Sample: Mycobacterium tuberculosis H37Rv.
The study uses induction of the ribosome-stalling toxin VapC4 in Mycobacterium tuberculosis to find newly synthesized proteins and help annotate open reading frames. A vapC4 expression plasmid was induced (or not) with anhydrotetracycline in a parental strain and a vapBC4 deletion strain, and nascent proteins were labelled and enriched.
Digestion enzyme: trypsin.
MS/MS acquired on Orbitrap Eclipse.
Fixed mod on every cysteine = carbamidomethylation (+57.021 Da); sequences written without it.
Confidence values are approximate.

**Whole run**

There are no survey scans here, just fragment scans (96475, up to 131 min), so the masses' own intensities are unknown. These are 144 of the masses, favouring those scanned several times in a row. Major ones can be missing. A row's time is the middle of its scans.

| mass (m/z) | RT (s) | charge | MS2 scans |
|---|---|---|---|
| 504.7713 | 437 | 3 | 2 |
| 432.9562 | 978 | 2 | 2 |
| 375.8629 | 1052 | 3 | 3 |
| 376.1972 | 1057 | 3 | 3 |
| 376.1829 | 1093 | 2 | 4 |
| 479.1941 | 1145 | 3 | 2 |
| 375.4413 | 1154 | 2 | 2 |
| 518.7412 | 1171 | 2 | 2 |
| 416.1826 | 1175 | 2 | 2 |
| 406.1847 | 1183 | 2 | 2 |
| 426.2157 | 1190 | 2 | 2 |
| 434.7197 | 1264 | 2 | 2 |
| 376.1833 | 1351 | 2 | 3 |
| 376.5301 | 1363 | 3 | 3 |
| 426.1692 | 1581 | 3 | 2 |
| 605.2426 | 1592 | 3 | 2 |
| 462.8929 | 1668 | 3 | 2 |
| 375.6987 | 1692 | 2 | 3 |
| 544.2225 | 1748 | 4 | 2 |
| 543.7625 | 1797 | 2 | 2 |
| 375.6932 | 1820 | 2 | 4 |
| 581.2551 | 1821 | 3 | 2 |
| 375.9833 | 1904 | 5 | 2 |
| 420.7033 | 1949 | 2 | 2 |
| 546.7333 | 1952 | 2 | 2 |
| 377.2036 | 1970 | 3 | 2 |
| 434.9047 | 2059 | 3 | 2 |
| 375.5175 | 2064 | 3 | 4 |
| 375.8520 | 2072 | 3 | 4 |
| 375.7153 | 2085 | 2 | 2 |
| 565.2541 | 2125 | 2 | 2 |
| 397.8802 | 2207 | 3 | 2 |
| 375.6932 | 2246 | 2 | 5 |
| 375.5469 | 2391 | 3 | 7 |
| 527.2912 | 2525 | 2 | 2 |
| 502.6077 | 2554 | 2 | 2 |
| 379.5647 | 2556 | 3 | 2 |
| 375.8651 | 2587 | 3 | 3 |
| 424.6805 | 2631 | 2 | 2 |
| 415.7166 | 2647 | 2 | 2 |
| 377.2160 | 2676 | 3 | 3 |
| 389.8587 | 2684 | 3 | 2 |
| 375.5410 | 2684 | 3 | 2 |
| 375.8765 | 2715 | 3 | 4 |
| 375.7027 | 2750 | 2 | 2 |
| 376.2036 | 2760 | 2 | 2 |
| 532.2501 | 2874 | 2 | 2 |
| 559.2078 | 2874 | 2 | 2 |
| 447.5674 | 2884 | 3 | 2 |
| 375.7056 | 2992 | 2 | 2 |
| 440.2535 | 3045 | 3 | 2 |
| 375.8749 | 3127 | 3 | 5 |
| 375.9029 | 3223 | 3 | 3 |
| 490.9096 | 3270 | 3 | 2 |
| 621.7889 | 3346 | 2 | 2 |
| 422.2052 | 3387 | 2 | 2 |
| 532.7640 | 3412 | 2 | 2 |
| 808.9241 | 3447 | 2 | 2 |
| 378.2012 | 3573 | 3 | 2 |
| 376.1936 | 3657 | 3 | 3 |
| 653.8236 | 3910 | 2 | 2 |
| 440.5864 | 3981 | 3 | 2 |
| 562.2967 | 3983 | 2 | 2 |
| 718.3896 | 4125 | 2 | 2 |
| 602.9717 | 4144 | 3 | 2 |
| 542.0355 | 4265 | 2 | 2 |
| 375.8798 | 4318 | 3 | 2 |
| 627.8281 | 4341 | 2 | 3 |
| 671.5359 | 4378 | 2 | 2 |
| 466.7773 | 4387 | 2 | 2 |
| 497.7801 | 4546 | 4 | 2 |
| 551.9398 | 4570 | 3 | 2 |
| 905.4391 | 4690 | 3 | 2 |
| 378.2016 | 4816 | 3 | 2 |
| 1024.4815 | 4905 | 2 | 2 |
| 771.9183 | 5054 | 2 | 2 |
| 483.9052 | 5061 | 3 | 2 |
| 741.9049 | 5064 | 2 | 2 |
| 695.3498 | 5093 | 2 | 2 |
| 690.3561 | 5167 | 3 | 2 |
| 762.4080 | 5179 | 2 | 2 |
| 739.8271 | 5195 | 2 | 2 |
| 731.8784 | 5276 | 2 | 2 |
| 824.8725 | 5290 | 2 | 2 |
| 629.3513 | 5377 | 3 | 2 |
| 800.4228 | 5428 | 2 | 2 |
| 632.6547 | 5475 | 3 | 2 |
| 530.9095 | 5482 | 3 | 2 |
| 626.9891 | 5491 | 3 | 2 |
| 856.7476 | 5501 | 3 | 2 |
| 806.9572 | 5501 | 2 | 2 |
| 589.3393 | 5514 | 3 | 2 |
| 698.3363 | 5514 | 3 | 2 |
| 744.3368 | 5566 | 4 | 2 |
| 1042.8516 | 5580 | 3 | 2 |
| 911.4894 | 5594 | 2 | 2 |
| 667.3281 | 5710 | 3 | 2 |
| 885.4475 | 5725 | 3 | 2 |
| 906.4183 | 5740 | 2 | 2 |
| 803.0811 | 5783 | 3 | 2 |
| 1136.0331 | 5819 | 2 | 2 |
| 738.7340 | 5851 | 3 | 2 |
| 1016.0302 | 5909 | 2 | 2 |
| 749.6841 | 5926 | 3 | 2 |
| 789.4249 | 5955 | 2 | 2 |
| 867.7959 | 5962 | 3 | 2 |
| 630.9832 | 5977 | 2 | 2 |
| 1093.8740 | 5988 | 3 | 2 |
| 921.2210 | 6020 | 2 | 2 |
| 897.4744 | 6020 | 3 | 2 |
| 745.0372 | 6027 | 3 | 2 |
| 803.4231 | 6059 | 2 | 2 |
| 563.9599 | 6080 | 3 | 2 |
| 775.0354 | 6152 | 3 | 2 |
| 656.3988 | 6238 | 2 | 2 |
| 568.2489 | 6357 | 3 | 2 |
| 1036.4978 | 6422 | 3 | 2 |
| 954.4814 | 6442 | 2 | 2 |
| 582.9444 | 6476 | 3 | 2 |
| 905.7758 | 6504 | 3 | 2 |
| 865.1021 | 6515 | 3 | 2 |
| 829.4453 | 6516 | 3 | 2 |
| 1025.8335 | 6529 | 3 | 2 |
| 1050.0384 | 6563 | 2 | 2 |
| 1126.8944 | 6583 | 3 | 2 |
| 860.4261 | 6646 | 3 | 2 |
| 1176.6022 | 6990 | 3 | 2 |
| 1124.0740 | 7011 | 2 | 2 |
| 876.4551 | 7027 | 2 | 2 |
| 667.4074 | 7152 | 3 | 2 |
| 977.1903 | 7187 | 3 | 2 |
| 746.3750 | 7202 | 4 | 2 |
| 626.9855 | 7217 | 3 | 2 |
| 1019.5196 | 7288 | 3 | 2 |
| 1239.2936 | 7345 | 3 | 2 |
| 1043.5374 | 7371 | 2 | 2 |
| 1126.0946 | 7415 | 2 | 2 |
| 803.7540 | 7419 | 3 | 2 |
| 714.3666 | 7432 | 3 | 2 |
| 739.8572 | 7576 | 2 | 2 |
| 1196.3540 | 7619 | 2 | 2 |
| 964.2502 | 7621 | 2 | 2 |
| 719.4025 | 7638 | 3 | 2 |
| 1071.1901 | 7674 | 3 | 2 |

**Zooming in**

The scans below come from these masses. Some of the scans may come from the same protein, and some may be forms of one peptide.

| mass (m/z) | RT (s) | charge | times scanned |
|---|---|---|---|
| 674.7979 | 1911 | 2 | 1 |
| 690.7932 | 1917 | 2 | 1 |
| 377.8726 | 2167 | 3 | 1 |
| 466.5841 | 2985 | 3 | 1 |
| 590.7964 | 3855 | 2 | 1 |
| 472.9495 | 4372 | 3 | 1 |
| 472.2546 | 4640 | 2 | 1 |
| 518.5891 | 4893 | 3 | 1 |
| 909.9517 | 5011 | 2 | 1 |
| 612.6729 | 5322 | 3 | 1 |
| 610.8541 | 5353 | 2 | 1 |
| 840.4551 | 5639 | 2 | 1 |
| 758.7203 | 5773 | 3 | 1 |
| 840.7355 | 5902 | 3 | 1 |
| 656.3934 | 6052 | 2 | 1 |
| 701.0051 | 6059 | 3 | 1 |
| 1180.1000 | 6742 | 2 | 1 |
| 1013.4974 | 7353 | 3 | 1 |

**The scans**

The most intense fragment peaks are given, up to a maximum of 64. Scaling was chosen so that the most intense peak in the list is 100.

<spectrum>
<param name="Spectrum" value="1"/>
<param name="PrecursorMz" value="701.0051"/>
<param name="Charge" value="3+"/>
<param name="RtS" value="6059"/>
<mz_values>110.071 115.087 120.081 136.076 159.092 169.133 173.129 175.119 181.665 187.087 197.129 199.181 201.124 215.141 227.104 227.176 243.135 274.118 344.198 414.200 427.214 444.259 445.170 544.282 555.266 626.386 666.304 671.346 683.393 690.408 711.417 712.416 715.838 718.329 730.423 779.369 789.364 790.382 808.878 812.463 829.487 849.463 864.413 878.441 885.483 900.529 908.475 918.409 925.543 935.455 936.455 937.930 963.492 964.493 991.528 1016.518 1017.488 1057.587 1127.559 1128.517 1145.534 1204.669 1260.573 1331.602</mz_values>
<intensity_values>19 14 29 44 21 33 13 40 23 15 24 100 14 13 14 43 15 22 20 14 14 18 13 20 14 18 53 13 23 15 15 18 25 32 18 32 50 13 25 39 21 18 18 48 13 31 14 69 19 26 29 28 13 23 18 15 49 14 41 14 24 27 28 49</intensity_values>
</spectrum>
Suggested sequence: LLEEWVADQVEAYQHDR (high)
From: Endoribonuclease YbeY (ybeY, P9WGX9)
Interpreted peaks: 199.18 a2; 918.41 y7; 666.30 y11^2; 789.36 y6; 1331.60 y11; 136.08 imm(Y); 227.18 b2; 175.12 y1; 718.33 y5; 937.93 y15^2; 1260.57 y10; 808.88 y13^2; 715.84 y12^2; 1145.53 y9; 159.09 imm(W); 110.07 imm(H); 243.14 internal LE; 555.27 y4; 1128.52 y9-NH3; 414.20 internal VADQ; 445.17 internal EEW; 215.14 internal LE-CO; 671.35 b5

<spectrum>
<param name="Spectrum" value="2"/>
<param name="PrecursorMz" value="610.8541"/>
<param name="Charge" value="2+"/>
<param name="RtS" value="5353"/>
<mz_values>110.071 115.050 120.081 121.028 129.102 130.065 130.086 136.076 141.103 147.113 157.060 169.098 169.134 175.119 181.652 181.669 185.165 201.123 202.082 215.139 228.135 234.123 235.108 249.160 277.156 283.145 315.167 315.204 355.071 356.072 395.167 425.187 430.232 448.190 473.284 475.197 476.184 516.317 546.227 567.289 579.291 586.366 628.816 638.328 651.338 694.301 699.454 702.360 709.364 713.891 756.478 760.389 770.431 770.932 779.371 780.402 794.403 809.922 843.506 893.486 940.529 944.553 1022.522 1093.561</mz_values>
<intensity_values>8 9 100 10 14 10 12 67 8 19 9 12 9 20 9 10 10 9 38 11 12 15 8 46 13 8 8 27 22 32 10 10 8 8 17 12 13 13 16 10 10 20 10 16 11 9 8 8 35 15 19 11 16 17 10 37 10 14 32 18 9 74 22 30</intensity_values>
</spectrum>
Suggested sequence: YLTSGLLGLQR (high)
From: Carboxylesterase B (caeB, P9WHR5)
Interpreted peaks: 944.55 y9; 136.08 imm(Y); 249.16 a2; 843.51 y8; 586.37 y5; 175.12 y1; 756.48 y7; 473.28 y4; 277.16 b2; 699.45 y6
Another precursor seems to contribute: SNLNFYAELAAAHDPAK/3 at m/z 611.30, with 147.11 y1; 202.08 b2; 315.17 b3; 315.20 y3; 430.23 y4; 567.29 y5; 638.33 y6; 709.36 y7; 780.40 y8; 893.49 y9; 1022.52 y10; 1093.56 y11

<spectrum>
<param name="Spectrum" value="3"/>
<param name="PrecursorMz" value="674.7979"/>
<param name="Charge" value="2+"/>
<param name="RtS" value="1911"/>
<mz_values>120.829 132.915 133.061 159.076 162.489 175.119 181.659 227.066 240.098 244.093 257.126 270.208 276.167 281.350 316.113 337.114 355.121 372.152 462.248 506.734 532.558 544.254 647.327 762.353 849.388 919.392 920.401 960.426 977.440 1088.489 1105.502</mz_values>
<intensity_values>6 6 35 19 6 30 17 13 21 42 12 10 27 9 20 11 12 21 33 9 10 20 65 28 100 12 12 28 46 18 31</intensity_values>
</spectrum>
Suggested sequence: DQQQSDGQWTR (high)
From: Protein Rv2993c (Rv2993c, I6Y276)
Interpreted peaks: 849.39 y7; 647.33 y5; 977.44 y8; 244.09 b2; 462.25 y3; 1105.50 y9; 175.12 y1; 762.35 y6; 960.43 y8-NH3; 276.17 y2; 372.15 b3; 544.25 y9-H2O^2; 227.07 b2-NH3; 257.13 internal QQ; 355.12 b3-NH3

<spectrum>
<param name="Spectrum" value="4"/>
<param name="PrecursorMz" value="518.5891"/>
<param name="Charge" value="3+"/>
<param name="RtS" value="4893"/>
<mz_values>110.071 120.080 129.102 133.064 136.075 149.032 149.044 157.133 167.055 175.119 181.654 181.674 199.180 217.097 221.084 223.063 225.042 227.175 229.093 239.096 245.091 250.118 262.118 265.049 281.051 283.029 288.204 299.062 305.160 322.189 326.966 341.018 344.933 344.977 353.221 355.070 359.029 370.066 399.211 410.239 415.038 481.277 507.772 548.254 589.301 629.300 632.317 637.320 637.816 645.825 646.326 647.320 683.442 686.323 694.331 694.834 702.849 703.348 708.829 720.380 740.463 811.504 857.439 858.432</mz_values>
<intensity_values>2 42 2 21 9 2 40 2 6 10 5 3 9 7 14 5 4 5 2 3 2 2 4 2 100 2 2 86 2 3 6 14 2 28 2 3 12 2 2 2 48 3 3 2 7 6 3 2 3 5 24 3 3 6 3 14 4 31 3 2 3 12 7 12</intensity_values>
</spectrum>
Suggested sequence: no confident match

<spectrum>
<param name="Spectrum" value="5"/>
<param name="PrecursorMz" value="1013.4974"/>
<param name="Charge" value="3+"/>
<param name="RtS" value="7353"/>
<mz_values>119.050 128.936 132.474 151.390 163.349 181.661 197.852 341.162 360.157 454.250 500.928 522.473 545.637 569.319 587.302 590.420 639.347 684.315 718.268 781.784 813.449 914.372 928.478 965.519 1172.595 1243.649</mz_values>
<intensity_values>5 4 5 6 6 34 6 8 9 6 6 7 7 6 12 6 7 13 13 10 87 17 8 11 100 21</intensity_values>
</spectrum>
Suggested sequence: GHDTFCPVGPWIVTDLAPFDPADLELR (fairly high)
From: Protein Rv2993c (Rv2993c, I6Y276)
Interpreted peaks: 1172.60 y10; 813.45 y7; 1243.65 y11; 914.37 b8; 718.27 b6; 684.32 b12^2; 360.16 internal PFD; 928.48 y8; 341.16 internal GPW; 454.25 internal GPWI

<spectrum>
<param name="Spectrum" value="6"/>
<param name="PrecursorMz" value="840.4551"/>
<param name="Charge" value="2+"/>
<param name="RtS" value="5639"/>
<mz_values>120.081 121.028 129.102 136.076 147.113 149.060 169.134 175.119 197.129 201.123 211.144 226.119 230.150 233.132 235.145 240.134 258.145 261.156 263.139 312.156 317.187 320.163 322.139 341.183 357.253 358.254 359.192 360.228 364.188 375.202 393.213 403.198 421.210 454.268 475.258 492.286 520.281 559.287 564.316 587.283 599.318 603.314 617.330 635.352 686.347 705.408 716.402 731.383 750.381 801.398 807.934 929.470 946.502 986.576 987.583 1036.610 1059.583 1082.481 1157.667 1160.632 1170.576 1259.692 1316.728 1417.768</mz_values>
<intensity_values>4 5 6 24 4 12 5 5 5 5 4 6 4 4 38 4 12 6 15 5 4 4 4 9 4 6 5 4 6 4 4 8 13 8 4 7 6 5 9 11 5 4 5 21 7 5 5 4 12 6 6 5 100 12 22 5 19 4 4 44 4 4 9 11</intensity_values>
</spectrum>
Suggested sequence: YVTGVTLPVDAGFVNK (high)
From: Uncharacterized oxidoreductase Rv2750 (Rv2750, P9WGS5)
Interpreted peaks: 946.50 y9; 1160.63 y11; 235.15 a2; 136.08 imm(Y); 635.35 y6; 1059.58 y10; 263.14 b2; 421.21 b4; 750.38 y7; 258.15 internal VTG; 1417.77 y14; 587.28 internal PVDAGF; 1316.73 y13; 564.32 y5; 403.20 b4-H2O; 492.29 a5; 364.19 b3; 129.10 y1-H2O; 261.16 y2; 520.28 b5; 929.47 y9-NH3; 312.16 internal PVD; 197.13 internal PV; 201.12 internal VT; 716.40 b7-H2O; 359.19 internal TGVT; 169.13 internal PV-CO; 360.23 y3; 240.13 internal VTG-H2O; 1259.69 y12; 211.14 internal LP; 375.20 internal AGFV; 120.08 imm(F); 147.11 y1; 603.31 b6-H2O; 393.21 a4

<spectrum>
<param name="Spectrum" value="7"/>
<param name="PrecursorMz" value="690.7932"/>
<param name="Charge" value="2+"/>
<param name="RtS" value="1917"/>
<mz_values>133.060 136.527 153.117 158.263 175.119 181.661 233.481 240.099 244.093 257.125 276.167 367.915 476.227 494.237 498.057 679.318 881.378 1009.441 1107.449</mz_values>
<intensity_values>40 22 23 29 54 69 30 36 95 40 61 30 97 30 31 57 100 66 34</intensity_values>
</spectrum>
Compared with scan 3, this peptide measures about 31.99 Da heavier. Shared peaks include scan 3's b2, y1 and y2. Shifted by that mass: scan 3's y3 to 494.24, y5 to 679.32, y7 to 881.38, y8 to 1009.44.
Suggested sequence: DQQQSDGQW[Dioxidation]TR (fairly high)
From: Protein Rv2993c (Rv2993c, I6Y276)
Interpreted peaks: 881.38 y7; 476.23 y3-H2O; 244.09 b2; 1009.44 y8; 276.17 y2; 679.32 y5; 175.12 y1; 257.13 internal QQ; 494.24 y3

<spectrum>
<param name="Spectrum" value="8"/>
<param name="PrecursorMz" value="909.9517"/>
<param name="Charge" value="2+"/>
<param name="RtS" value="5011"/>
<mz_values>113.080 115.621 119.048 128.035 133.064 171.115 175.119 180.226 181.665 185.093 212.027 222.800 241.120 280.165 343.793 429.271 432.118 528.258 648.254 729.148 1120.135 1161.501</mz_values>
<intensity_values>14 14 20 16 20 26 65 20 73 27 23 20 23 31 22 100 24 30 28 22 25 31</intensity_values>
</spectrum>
Suggested sequence: no reliable match

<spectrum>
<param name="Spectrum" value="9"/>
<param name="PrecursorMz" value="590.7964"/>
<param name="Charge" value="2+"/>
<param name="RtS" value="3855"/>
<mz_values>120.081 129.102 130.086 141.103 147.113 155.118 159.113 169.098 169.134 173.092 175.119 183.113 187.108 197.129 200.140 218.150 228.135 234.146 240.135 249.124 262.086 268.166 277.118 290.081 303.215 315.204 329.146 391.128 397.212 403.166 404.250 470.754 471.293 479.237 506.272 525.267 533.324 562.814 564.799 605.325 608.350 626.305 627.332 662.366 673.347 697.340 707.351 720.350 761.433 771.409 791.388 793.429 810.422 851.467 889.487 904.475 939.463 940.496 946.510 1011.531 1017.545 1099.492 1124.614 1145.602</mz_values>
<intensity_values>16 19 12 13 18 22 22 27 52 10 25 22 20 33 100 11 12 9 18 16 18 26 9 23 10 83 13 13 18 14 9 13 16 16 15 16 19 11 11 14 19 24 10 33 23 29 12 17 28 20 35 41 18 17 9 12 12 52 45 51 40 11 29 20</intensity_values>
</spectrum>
Suggested sequence: EFIADTSEIR (fairly high)
From: Carboxylesterase B (caeB, P9WHR5)
Interpreted peaks: 791.39 y7; 175.12 y1; 720.35 y6; 120.08 imm(F); 249.12 a2; 605.33 y5; 904.48 y8; 277.12 b2
Another precursor seems to contribute: VSATCELAFGQHGVPAK/3 at m/z 591.30, with 147.11 y1; 187.11 b2; 218.15 y2; 315.20 y3; 471.29 y5; 608.35 y6; 793.43 y8; 940.50 y9; 1011.53 y10; 1124.61 y11

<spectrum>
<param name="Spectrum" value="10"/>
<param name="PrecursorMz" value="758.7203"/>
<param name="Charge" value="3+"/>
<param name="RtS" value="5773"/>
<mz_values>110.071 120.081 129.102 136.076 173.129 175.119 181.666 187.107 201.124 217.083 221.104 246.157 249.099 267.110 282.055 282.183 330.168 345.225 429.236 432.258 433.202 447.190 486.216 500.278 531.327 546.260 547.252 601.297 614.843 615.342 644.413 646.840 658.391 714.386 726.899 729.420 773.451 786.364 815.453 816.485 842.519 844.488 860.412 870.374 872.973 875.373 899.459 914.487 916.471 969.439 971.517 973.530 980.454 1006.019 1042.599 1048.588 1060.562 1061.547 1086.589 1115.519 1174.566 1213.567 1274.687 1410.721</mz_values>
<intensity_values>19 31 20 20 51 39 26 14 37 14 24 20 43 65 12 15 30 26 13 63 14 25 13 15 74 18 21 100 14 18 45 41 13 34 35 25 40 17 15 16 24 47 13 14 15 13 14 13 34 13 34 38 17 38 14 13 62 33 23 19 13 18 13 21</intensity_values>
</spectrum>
Suggested sequence: SIEVANESGIDVSEAELVSVAR (high)
From: Endoribonuclease YbeY (ybeY, P9WGX9)
Interpreted peaks: 531.33 y5; 432.26 y4; 1060.56 y10; 173.13 a2; 844.49 y8; 644.41 y6; 773.45 y7; 175.12 y1; 973.53 y9; 201.12 b2; 330.17 b3; 345.23 y3; 246.16 y2; 1115.52 b11; 500.28 b5; 870.37 b9-NH3; 429.24 b4

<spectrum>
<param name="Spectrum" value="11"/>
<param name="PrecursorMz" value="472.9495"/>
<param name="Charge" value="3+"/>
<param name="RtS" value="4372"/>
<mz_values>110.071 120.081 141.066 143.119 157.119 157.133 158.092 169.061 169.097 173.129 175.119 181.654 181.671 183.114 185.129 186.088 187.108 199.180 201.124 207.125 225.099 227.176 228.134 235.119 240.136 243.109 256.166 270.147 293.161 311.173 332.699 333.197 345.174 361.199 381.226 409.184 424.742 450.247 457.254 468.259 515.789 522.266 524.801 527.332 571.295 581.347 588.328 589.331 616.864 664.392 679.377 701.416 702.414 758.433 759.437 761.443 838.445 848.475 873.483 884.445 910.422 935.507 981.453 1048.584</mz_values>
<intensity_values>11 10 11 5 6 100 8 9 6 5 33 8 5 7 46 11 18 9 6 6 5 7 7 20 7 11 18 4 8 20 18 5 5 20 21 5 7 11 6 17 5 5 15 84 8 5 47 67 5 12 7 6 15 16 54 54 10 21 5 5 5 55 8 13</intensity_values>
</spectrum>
Suggested sequence: AIALISSPHPAALR (high)
From: Possible epoxide hydrolase EphE (Epoxide hydratase) (Arene-oxide hydratase) (ephE, I6YCQ4)
Interpreted peaks: 157.13 a2; 527.33 y5; 935.51 y9; 761.44 y7; 185.13 b2; 175.12 y1; 381.23 y7^2; 848.48 y8; 235.12 internal PH; 256.17 b3; 332.70 y6^2; 468.26 y9^2; 524.80 y10^2; 1048.58 y10; 664.39 y6; 110.07 imm(H); 199.18 internal LI-CO; 158.09 y1-NH3; 240.14 internal PAA; 424.74 y8^2; 183.11 internal IS-H2O; 227.18 internal LI; 201.12 internal IS; 169.10 internal PA; 207.13 internal PH-CO; 616.86 y12^2; 173.13 internal IS-CO; 515.79 y10-H2O^2; 581.35 y11^2; 409.18 internal SSPH
Another precursor seems to contribute: ANGINLWR/2 at m/z 472.26, with 186.09 b2; 243.11 b3; 361.20 y2; 588.33 y4; 701.42 y5; 758.43 y6

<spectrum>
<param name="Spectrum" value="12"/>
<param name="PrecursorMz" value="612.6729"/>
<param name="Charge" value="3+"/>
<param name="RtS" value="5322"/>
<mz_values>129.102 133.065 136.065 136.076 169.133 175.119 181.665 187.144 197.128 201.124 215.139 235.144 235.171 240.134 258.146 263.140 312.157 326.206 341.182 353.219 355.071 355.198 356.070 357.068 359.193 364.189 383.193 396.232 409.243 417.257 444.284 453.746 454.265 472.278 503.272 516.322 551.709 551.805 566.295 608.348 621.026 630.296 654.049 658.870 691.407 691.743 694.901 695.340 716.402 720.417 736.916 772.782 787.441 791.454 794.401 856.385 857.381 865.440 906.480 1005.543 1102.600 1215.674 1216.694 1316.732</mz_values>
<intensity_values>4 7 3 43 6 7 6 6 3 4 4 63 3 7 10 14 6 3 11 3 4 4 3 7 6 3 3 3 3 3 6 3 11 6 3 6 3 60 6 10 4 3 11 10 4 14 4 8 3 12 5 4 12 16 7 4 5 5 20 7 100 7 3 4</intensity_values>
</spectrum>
Relative to scan 6, this peptide measures about 156.10 Da heavier. Shared peaks include that scan's b2 and b3. Shifted by that mass: scan 6's y2 to 417.26 (y3 here), y3 to 516.32 (y4 here), y5 to 720.42 (y6 here), y6 to 791.45 (y7 here), y7 to 906.48 (y8 here).
Suggested sequence: YVTGVTLPVDAGFVNKR (high)
From: Uncharacterized oxidoreductase Rv2750 (Rv2750, P9WGS5)
Interpreted peaks: 1102.60 y10; 235.14 a2; 551.81 y10^2; 136.08 imm(Y); 906.48 y8; 791.45 y7; 263.14 b2; 787.44 y15^2; 720.42 y6; 258.15 internal VTG; 608.35 y11^2; 658.87 y12^2; 240.13 internal VTG-H2O; 1005.54 y9; 175.12 y1; 1215.67 y11; 359.19 internal TGVT; 312.16 internal PVD; 187.14 internal TL-CO; 516.32 y4; 169.13 internal PV-CO; 736.92 y14^2; 215.14 internal TL; 1316.73 y12; 201.12 internal VT; 396.23 y7^2; 197.13 internal PV; 453.75 y8^2; 383.19 internal PVDA; 503.27 y9^2; 417.26 y3; 716.40 b7-H2O; 364.19 b3
Another precursor seems to contribute: LGPNM[Oxidation]TPELAVEYVER/3 at m/z 611.97, with 566.30 y4; 630.30 b6; 695.34 y5; 794.40 y6; 856.39 b8; 865.44 y7

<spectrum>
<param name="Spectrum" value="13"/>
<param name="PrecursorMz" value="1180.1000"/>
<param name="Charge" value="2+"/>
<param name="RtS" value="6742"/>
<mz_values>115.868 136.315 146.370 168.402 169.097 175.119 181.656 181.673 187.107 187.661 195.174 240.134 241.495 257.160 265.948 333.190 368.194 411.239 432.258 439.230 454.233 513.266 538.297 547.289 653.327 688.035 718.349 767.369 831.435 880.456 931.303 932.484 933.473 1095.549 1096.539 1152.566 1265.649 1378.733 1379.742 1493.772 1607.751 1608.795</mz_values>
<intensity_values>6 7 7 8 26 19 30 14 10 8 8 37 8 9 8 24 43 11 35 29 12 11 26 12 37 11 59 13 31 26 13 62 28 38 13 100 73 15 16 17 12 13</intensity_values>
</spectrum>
Suggested sequence: DVPAAQAVDNILGYTIGNDVSAR (high)
From: Protein Rv2993c (Rv2993c, I6Y276)
Interpreted peaks: 1152.57 y11; 1265.65 y12; 932.48 y9; 718.35 y7; 368.19 internal PAAQ; 1095.55 y10; 653.33 b7; 240.13 internal PAA; 432.26 y4; 831.44 y8; 439.23 internal PAAQA; 169.10 internal PA; 538.30 internal PAAQAV; 880.46 y17-H2O^2; 333.19 y3; 175.12 y1; 1379.74 y13+i; 1378.73 y13; 454.23 b5; 547.29 y5; 187.11 a2

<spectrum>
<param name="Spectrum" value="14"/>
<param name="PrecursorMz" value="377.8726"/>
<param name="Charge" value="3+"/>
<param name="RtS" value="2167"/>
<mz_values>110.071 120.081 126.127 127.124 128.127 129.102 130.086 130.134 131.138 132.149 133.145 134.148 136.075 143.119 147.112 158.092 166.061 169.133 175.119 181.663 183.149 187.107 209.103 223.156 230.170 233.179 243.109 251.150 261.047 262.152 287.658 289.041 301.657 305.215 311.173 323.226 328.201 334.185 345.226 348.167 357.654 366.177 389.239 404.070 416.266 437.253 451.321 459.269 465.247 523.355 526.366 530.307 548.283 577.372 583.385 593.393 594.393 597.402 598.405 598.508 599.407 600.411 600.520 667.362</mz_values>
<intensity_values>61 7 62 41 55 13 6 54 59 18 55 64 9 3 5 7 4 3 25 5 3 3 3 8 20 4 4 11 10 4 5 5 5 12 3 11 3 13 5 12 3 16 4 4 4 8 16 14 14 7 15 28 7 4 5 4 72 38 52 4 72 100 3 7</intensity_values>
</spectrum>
Suggested sequence: HLDVHANGIR (high)
From: Possible epoxide hydrolase EphE (Epoxide hydratase) (Arene-oxide hydratase) (ephE, I6YCQ4)
Interpreted peaks: 110.07 imm(H); 530.31 y5; 175.12 y1; 366.18 b3; 465.25 b4; 459.27 y4; 334.19 y6^2; 348.17 b3-H2O; 251.15 b2; 223.16 a2; 437.25 a4; 158.09 y1-NH3; 667.36 y6; 345.23 y3; 301.66 b5^2; 328.20 y3-NH3

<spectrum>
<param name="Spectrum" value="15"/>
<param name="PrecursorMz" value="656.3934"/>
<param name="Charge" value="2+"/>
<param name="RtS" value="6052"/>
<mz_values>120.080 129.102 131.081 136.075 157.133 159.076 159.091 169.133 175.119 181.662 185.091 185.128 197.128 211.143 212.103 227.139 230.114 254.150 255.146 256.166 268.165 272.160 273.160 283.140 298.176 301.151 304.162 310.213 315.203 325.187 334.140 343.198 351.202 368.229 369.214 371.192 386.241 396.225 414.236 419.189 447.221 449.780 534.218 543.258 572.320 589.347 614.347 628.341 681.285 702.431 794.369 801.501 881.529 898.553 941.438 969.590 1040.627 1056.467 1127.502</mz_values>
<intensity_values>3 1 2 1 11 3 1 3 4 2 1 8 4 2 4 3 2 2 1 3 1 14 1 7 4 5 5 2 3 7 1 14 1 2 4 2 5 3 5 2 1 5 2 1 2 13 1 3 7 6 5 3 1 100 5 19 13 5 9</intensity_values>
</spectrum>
Suggested sequence: SALAAPVLPVFAR (high)
From: SRPBCC family protein (Rv1060, O53408)
Interpreted peaks: 898.55 y8; 969.59 y9; 272.16 b3; 343.20 b4; 589.35 y5; 1040.63 y10; 325.19 b4-H2O; 702.43 y6; 449.78 y8^2; 386.24 a5; 414.24 b5; 197.13 internal PV; 175.12 y1; 159.08 b2; 396.23 b5-H2O; 801.50 y7; 120.08 imm(F); 315.20 a4; 169.13 internal PV-CO; 310.21 internal PVL; 131.08 a2; 572.32 y5-NH3; 254.15 b3-H2O; 211.14 internal LP; 881.53 y8-NH3; 268.17 internal APV
Another precursor seems to contribute: ALADFLFDDER/2 at m/z 656.32, with 185.13 b2; 256.17 b3; 304.16 y2; 371.19 b4; 419.19 y3; 534.22 y4; 681.29 y5; 794.37 y6; 941.44 y7; 1056.47 y8; 1127.50 y9

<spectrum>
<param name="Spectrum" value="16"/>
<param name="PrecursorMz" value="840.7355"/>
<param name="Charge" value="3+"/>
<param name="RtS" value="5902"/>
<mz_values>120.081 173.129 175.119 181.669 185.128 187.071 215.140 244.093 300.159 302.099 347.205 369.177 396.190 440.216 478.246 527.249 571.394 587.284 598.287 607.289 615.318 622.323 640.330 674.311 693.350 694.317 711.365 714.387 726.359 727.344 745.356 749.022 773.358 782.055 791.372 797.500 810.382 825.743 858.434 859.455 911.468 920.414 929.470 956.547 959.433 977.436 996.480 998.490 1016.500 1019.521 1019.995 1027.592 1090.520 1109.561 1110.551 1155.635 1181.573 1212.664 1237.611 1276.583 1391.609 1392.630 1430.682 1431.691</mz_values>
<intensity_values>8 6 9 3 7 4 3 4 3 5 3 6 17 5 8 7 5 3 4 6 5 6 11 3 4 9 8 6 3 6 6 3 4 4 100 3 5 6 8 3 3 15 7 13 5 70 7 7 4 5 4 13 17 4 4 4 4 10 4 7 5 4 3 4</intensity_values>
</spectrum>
Suggested sequence: IASPDGVAFASIDGELGEPSEMTAR (high)
From: Protein Rv2993c (Rv2993c, I6Y276)
Interpreted peaks: 791.37 y7; 977.44 y9; 1090.52 y10; 396.19 y7^2; 920.41 y8; 640.33 b7; 694.32 y6; 175.12 y1; 478.25 y4; 711.37 b8; 120.08 imm(F); 858.43 b9; 998.49 b11-H2O; 929.47 b10; 1276.58 y12; 185.13 b2; 622.32 b7-H2O; 607.29 y5; 369.18 internal PDGV; 302.10 internal DGE; 440.22 internal PDGVA; 1391.61 y13; 959.43 y9-H2O; 187.07 internal GE; 773.36 y7-H2O; 1016.50 b11; 1431.69 b15+i; 693.35 b8-H2O; 911.47 b10-H2O; 1430.68 b15; 587.28 internal PDGVAF; 347.21 y3

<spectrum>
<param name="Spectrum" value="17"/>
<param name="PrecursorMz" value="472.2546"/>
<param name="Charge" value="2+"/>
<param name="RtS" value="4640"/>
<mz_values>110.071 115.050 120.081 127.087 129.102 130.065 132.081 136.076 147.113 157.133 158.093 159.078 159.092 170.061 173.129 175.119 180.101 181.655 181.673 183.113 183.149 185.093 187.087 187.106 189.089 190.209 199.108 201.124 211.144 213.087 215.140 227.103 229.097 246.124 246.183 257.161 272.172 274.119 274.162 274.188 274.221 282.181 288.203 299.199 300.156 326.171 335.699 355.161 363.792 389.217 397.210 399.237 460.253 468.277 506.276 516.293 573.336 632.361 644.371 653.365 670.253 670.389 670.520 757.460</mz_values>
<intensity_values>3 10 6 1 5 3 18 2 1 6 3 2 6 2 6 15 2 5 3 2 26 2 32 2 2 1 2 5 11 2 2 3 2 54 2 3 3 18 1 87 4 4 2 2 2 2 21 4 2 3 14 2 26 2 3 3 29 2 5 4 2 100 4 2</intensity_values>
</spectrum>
Suggested sequence: SWPLADVR (high)
From: Protein Rv2993c (Rv2993c, I6Y276)
Interpreted peaks: 670.39 y6; 274.19 y2; 246.12 a2; 573.34 y5; 460.25 y4; 183.15 internal PL-CO; 335.70 y6^2; 274.12 b2; 175.12 y1; 397.21 internal PLAD; 211.14 internal PL; 159.09 imm(W); 653.37 y6-NH3; 282.18 internal PLA; 158.09 y1-NH3; 389.22 y3; 257.16 y2-NH3; 300.16 internal LAD

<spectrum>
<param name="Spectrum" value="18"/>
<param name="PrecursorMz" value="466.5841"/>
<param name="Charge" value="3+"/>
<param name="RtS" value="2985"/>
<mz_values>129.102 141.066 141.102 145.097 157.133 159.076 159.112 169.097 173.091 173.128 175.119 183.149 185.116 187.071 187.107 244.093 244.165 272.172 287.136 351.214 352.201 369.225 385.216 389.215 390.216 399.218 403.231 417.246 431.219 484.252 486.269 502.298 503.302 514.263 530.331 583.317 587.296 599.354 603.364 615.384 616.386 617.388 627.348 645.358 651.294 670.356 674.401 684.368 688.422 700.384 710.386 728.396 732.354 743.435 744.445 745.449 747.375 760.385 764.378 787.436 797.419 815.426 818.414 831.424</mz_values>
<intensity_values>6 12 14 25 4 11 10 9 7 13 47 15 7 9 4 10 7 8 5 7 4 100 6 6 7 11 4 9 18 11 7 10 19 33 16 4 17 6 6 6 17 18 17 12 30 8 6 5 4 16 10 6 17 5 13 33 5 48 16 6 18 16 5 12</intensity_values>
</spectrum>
Suggested sequence: VREELTSVDPPR (high)
From: SRPBCC family protein (Rv1060, O53408)
Interpreted peaks: 369.23 y3; 175.12 y1; 514.26 b4; 797.42 b7-H2O; 627.35 b5; 815.43 b7; 484.25 y4; 710.39 b6-H2O; 272.17 y2; 670.36 y6; 486.27 a4; 351.21 y3-H2O; 185.12 y3^2; 787.44 a7; 728.40 b6; 599.35 a5; 385.22 b3; 583.32 y5; 352.20 y3-NH3
Another precursor seems to contribute: GEGAILVDR/2 at m/z 465.26, with 187.07 b2; 244.09 b3; 389.22 y3; 502.30 y4; 615.38 y5

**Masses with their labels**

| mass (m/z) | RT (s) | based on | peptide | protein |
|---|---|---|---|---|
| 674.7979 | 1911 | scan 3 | DQQQSDGQWTR | Rv2993c |
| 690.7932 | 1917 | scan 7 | DQQQSDGQW[Dioxidation]TR | Rv2993c |
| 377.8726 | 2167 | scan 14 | HLDVHANGIR | ephE |
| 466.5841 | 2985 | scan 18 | VREELTSVDPPR | SRPBCC family protein (O53408) |
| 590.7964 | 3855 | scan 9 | EFIADTSEIR | caeB |
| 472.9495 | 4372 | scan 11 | AIALISSPHPAALR | ephE |
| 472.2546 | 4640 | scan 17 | SWPLADVR | Rv2993c |
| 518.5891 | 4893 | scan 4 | unlabelled | - |
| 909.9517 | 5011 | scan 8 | unlabelled | - |
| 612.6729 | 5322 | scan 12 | YVTGVTLPVDAGFVNKR | Rv2750 |
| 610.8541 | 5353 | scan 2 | YLTSGLLGLQR | caeB |
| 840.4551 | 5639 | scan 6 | YVTGVTLPVDAGFVNK | Rv2750 |
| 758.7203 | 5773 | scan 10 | SIEVANESGIDVSEAELVSVAR | ybeY |
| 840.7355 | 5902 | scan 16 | IASPDGVAFASIDGELGEPSEMTAR | Rv2993c |
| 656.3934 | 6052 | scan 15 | SALAAPVLPVFAR | SRPBCC family protein (O53408) |
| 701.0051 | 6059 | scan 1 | LLEEWVADQVEAYQHDR | ybeY |
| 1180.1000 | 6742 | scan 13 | DVPAAQAVDNILGYTIGNDVSAR | Rv2993c |
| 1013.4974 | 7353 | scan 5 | GHDTFCPVGPWIVTDLAPFDPADLELR | Rv2993c |

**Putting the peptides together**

- Scans 1 and 10: 2 peptides of Endoribonuclease YbeY (ybeY, P9WGX9). These scans cover residues 2-23 and 144-160 of its 177 residues.
- Scans 2 and 9: 2 peptides of Carboxylesterase B (caeB, P9WHR5). These scans cover residues 60-69 and 346-356 of its 520 residues.
- Scans 3, 5, 7, 13, 16 and 17: 5 peptides of Protein Rv2993c (Rv2993c, I6Y276). These scans cover residues 6-30, 46-53, 127-160 and 163-189 of its 265 residues.
- Scans 6 and 12: 2 peptides of Uncharacterized oxidoreductase Rv2750 (Rv2750, P9WGS5). These scans cover residues 256-272 of its 272 residues.
- Scans 11 and 14: 2 peptides of Possible epoxide hydrolase EphE (Epoxide hydratase) (Arene-oxide hydratase) (ephE, I6YCQ4). These scans cover residues 17-26 and 146-159 of its 327 residues.
- Scans 15 and 18: 2 peptides of SRPBCC family protein (Rv1060, O53408). These scans cover residues 70-81 and 126-138 of its 157 residues.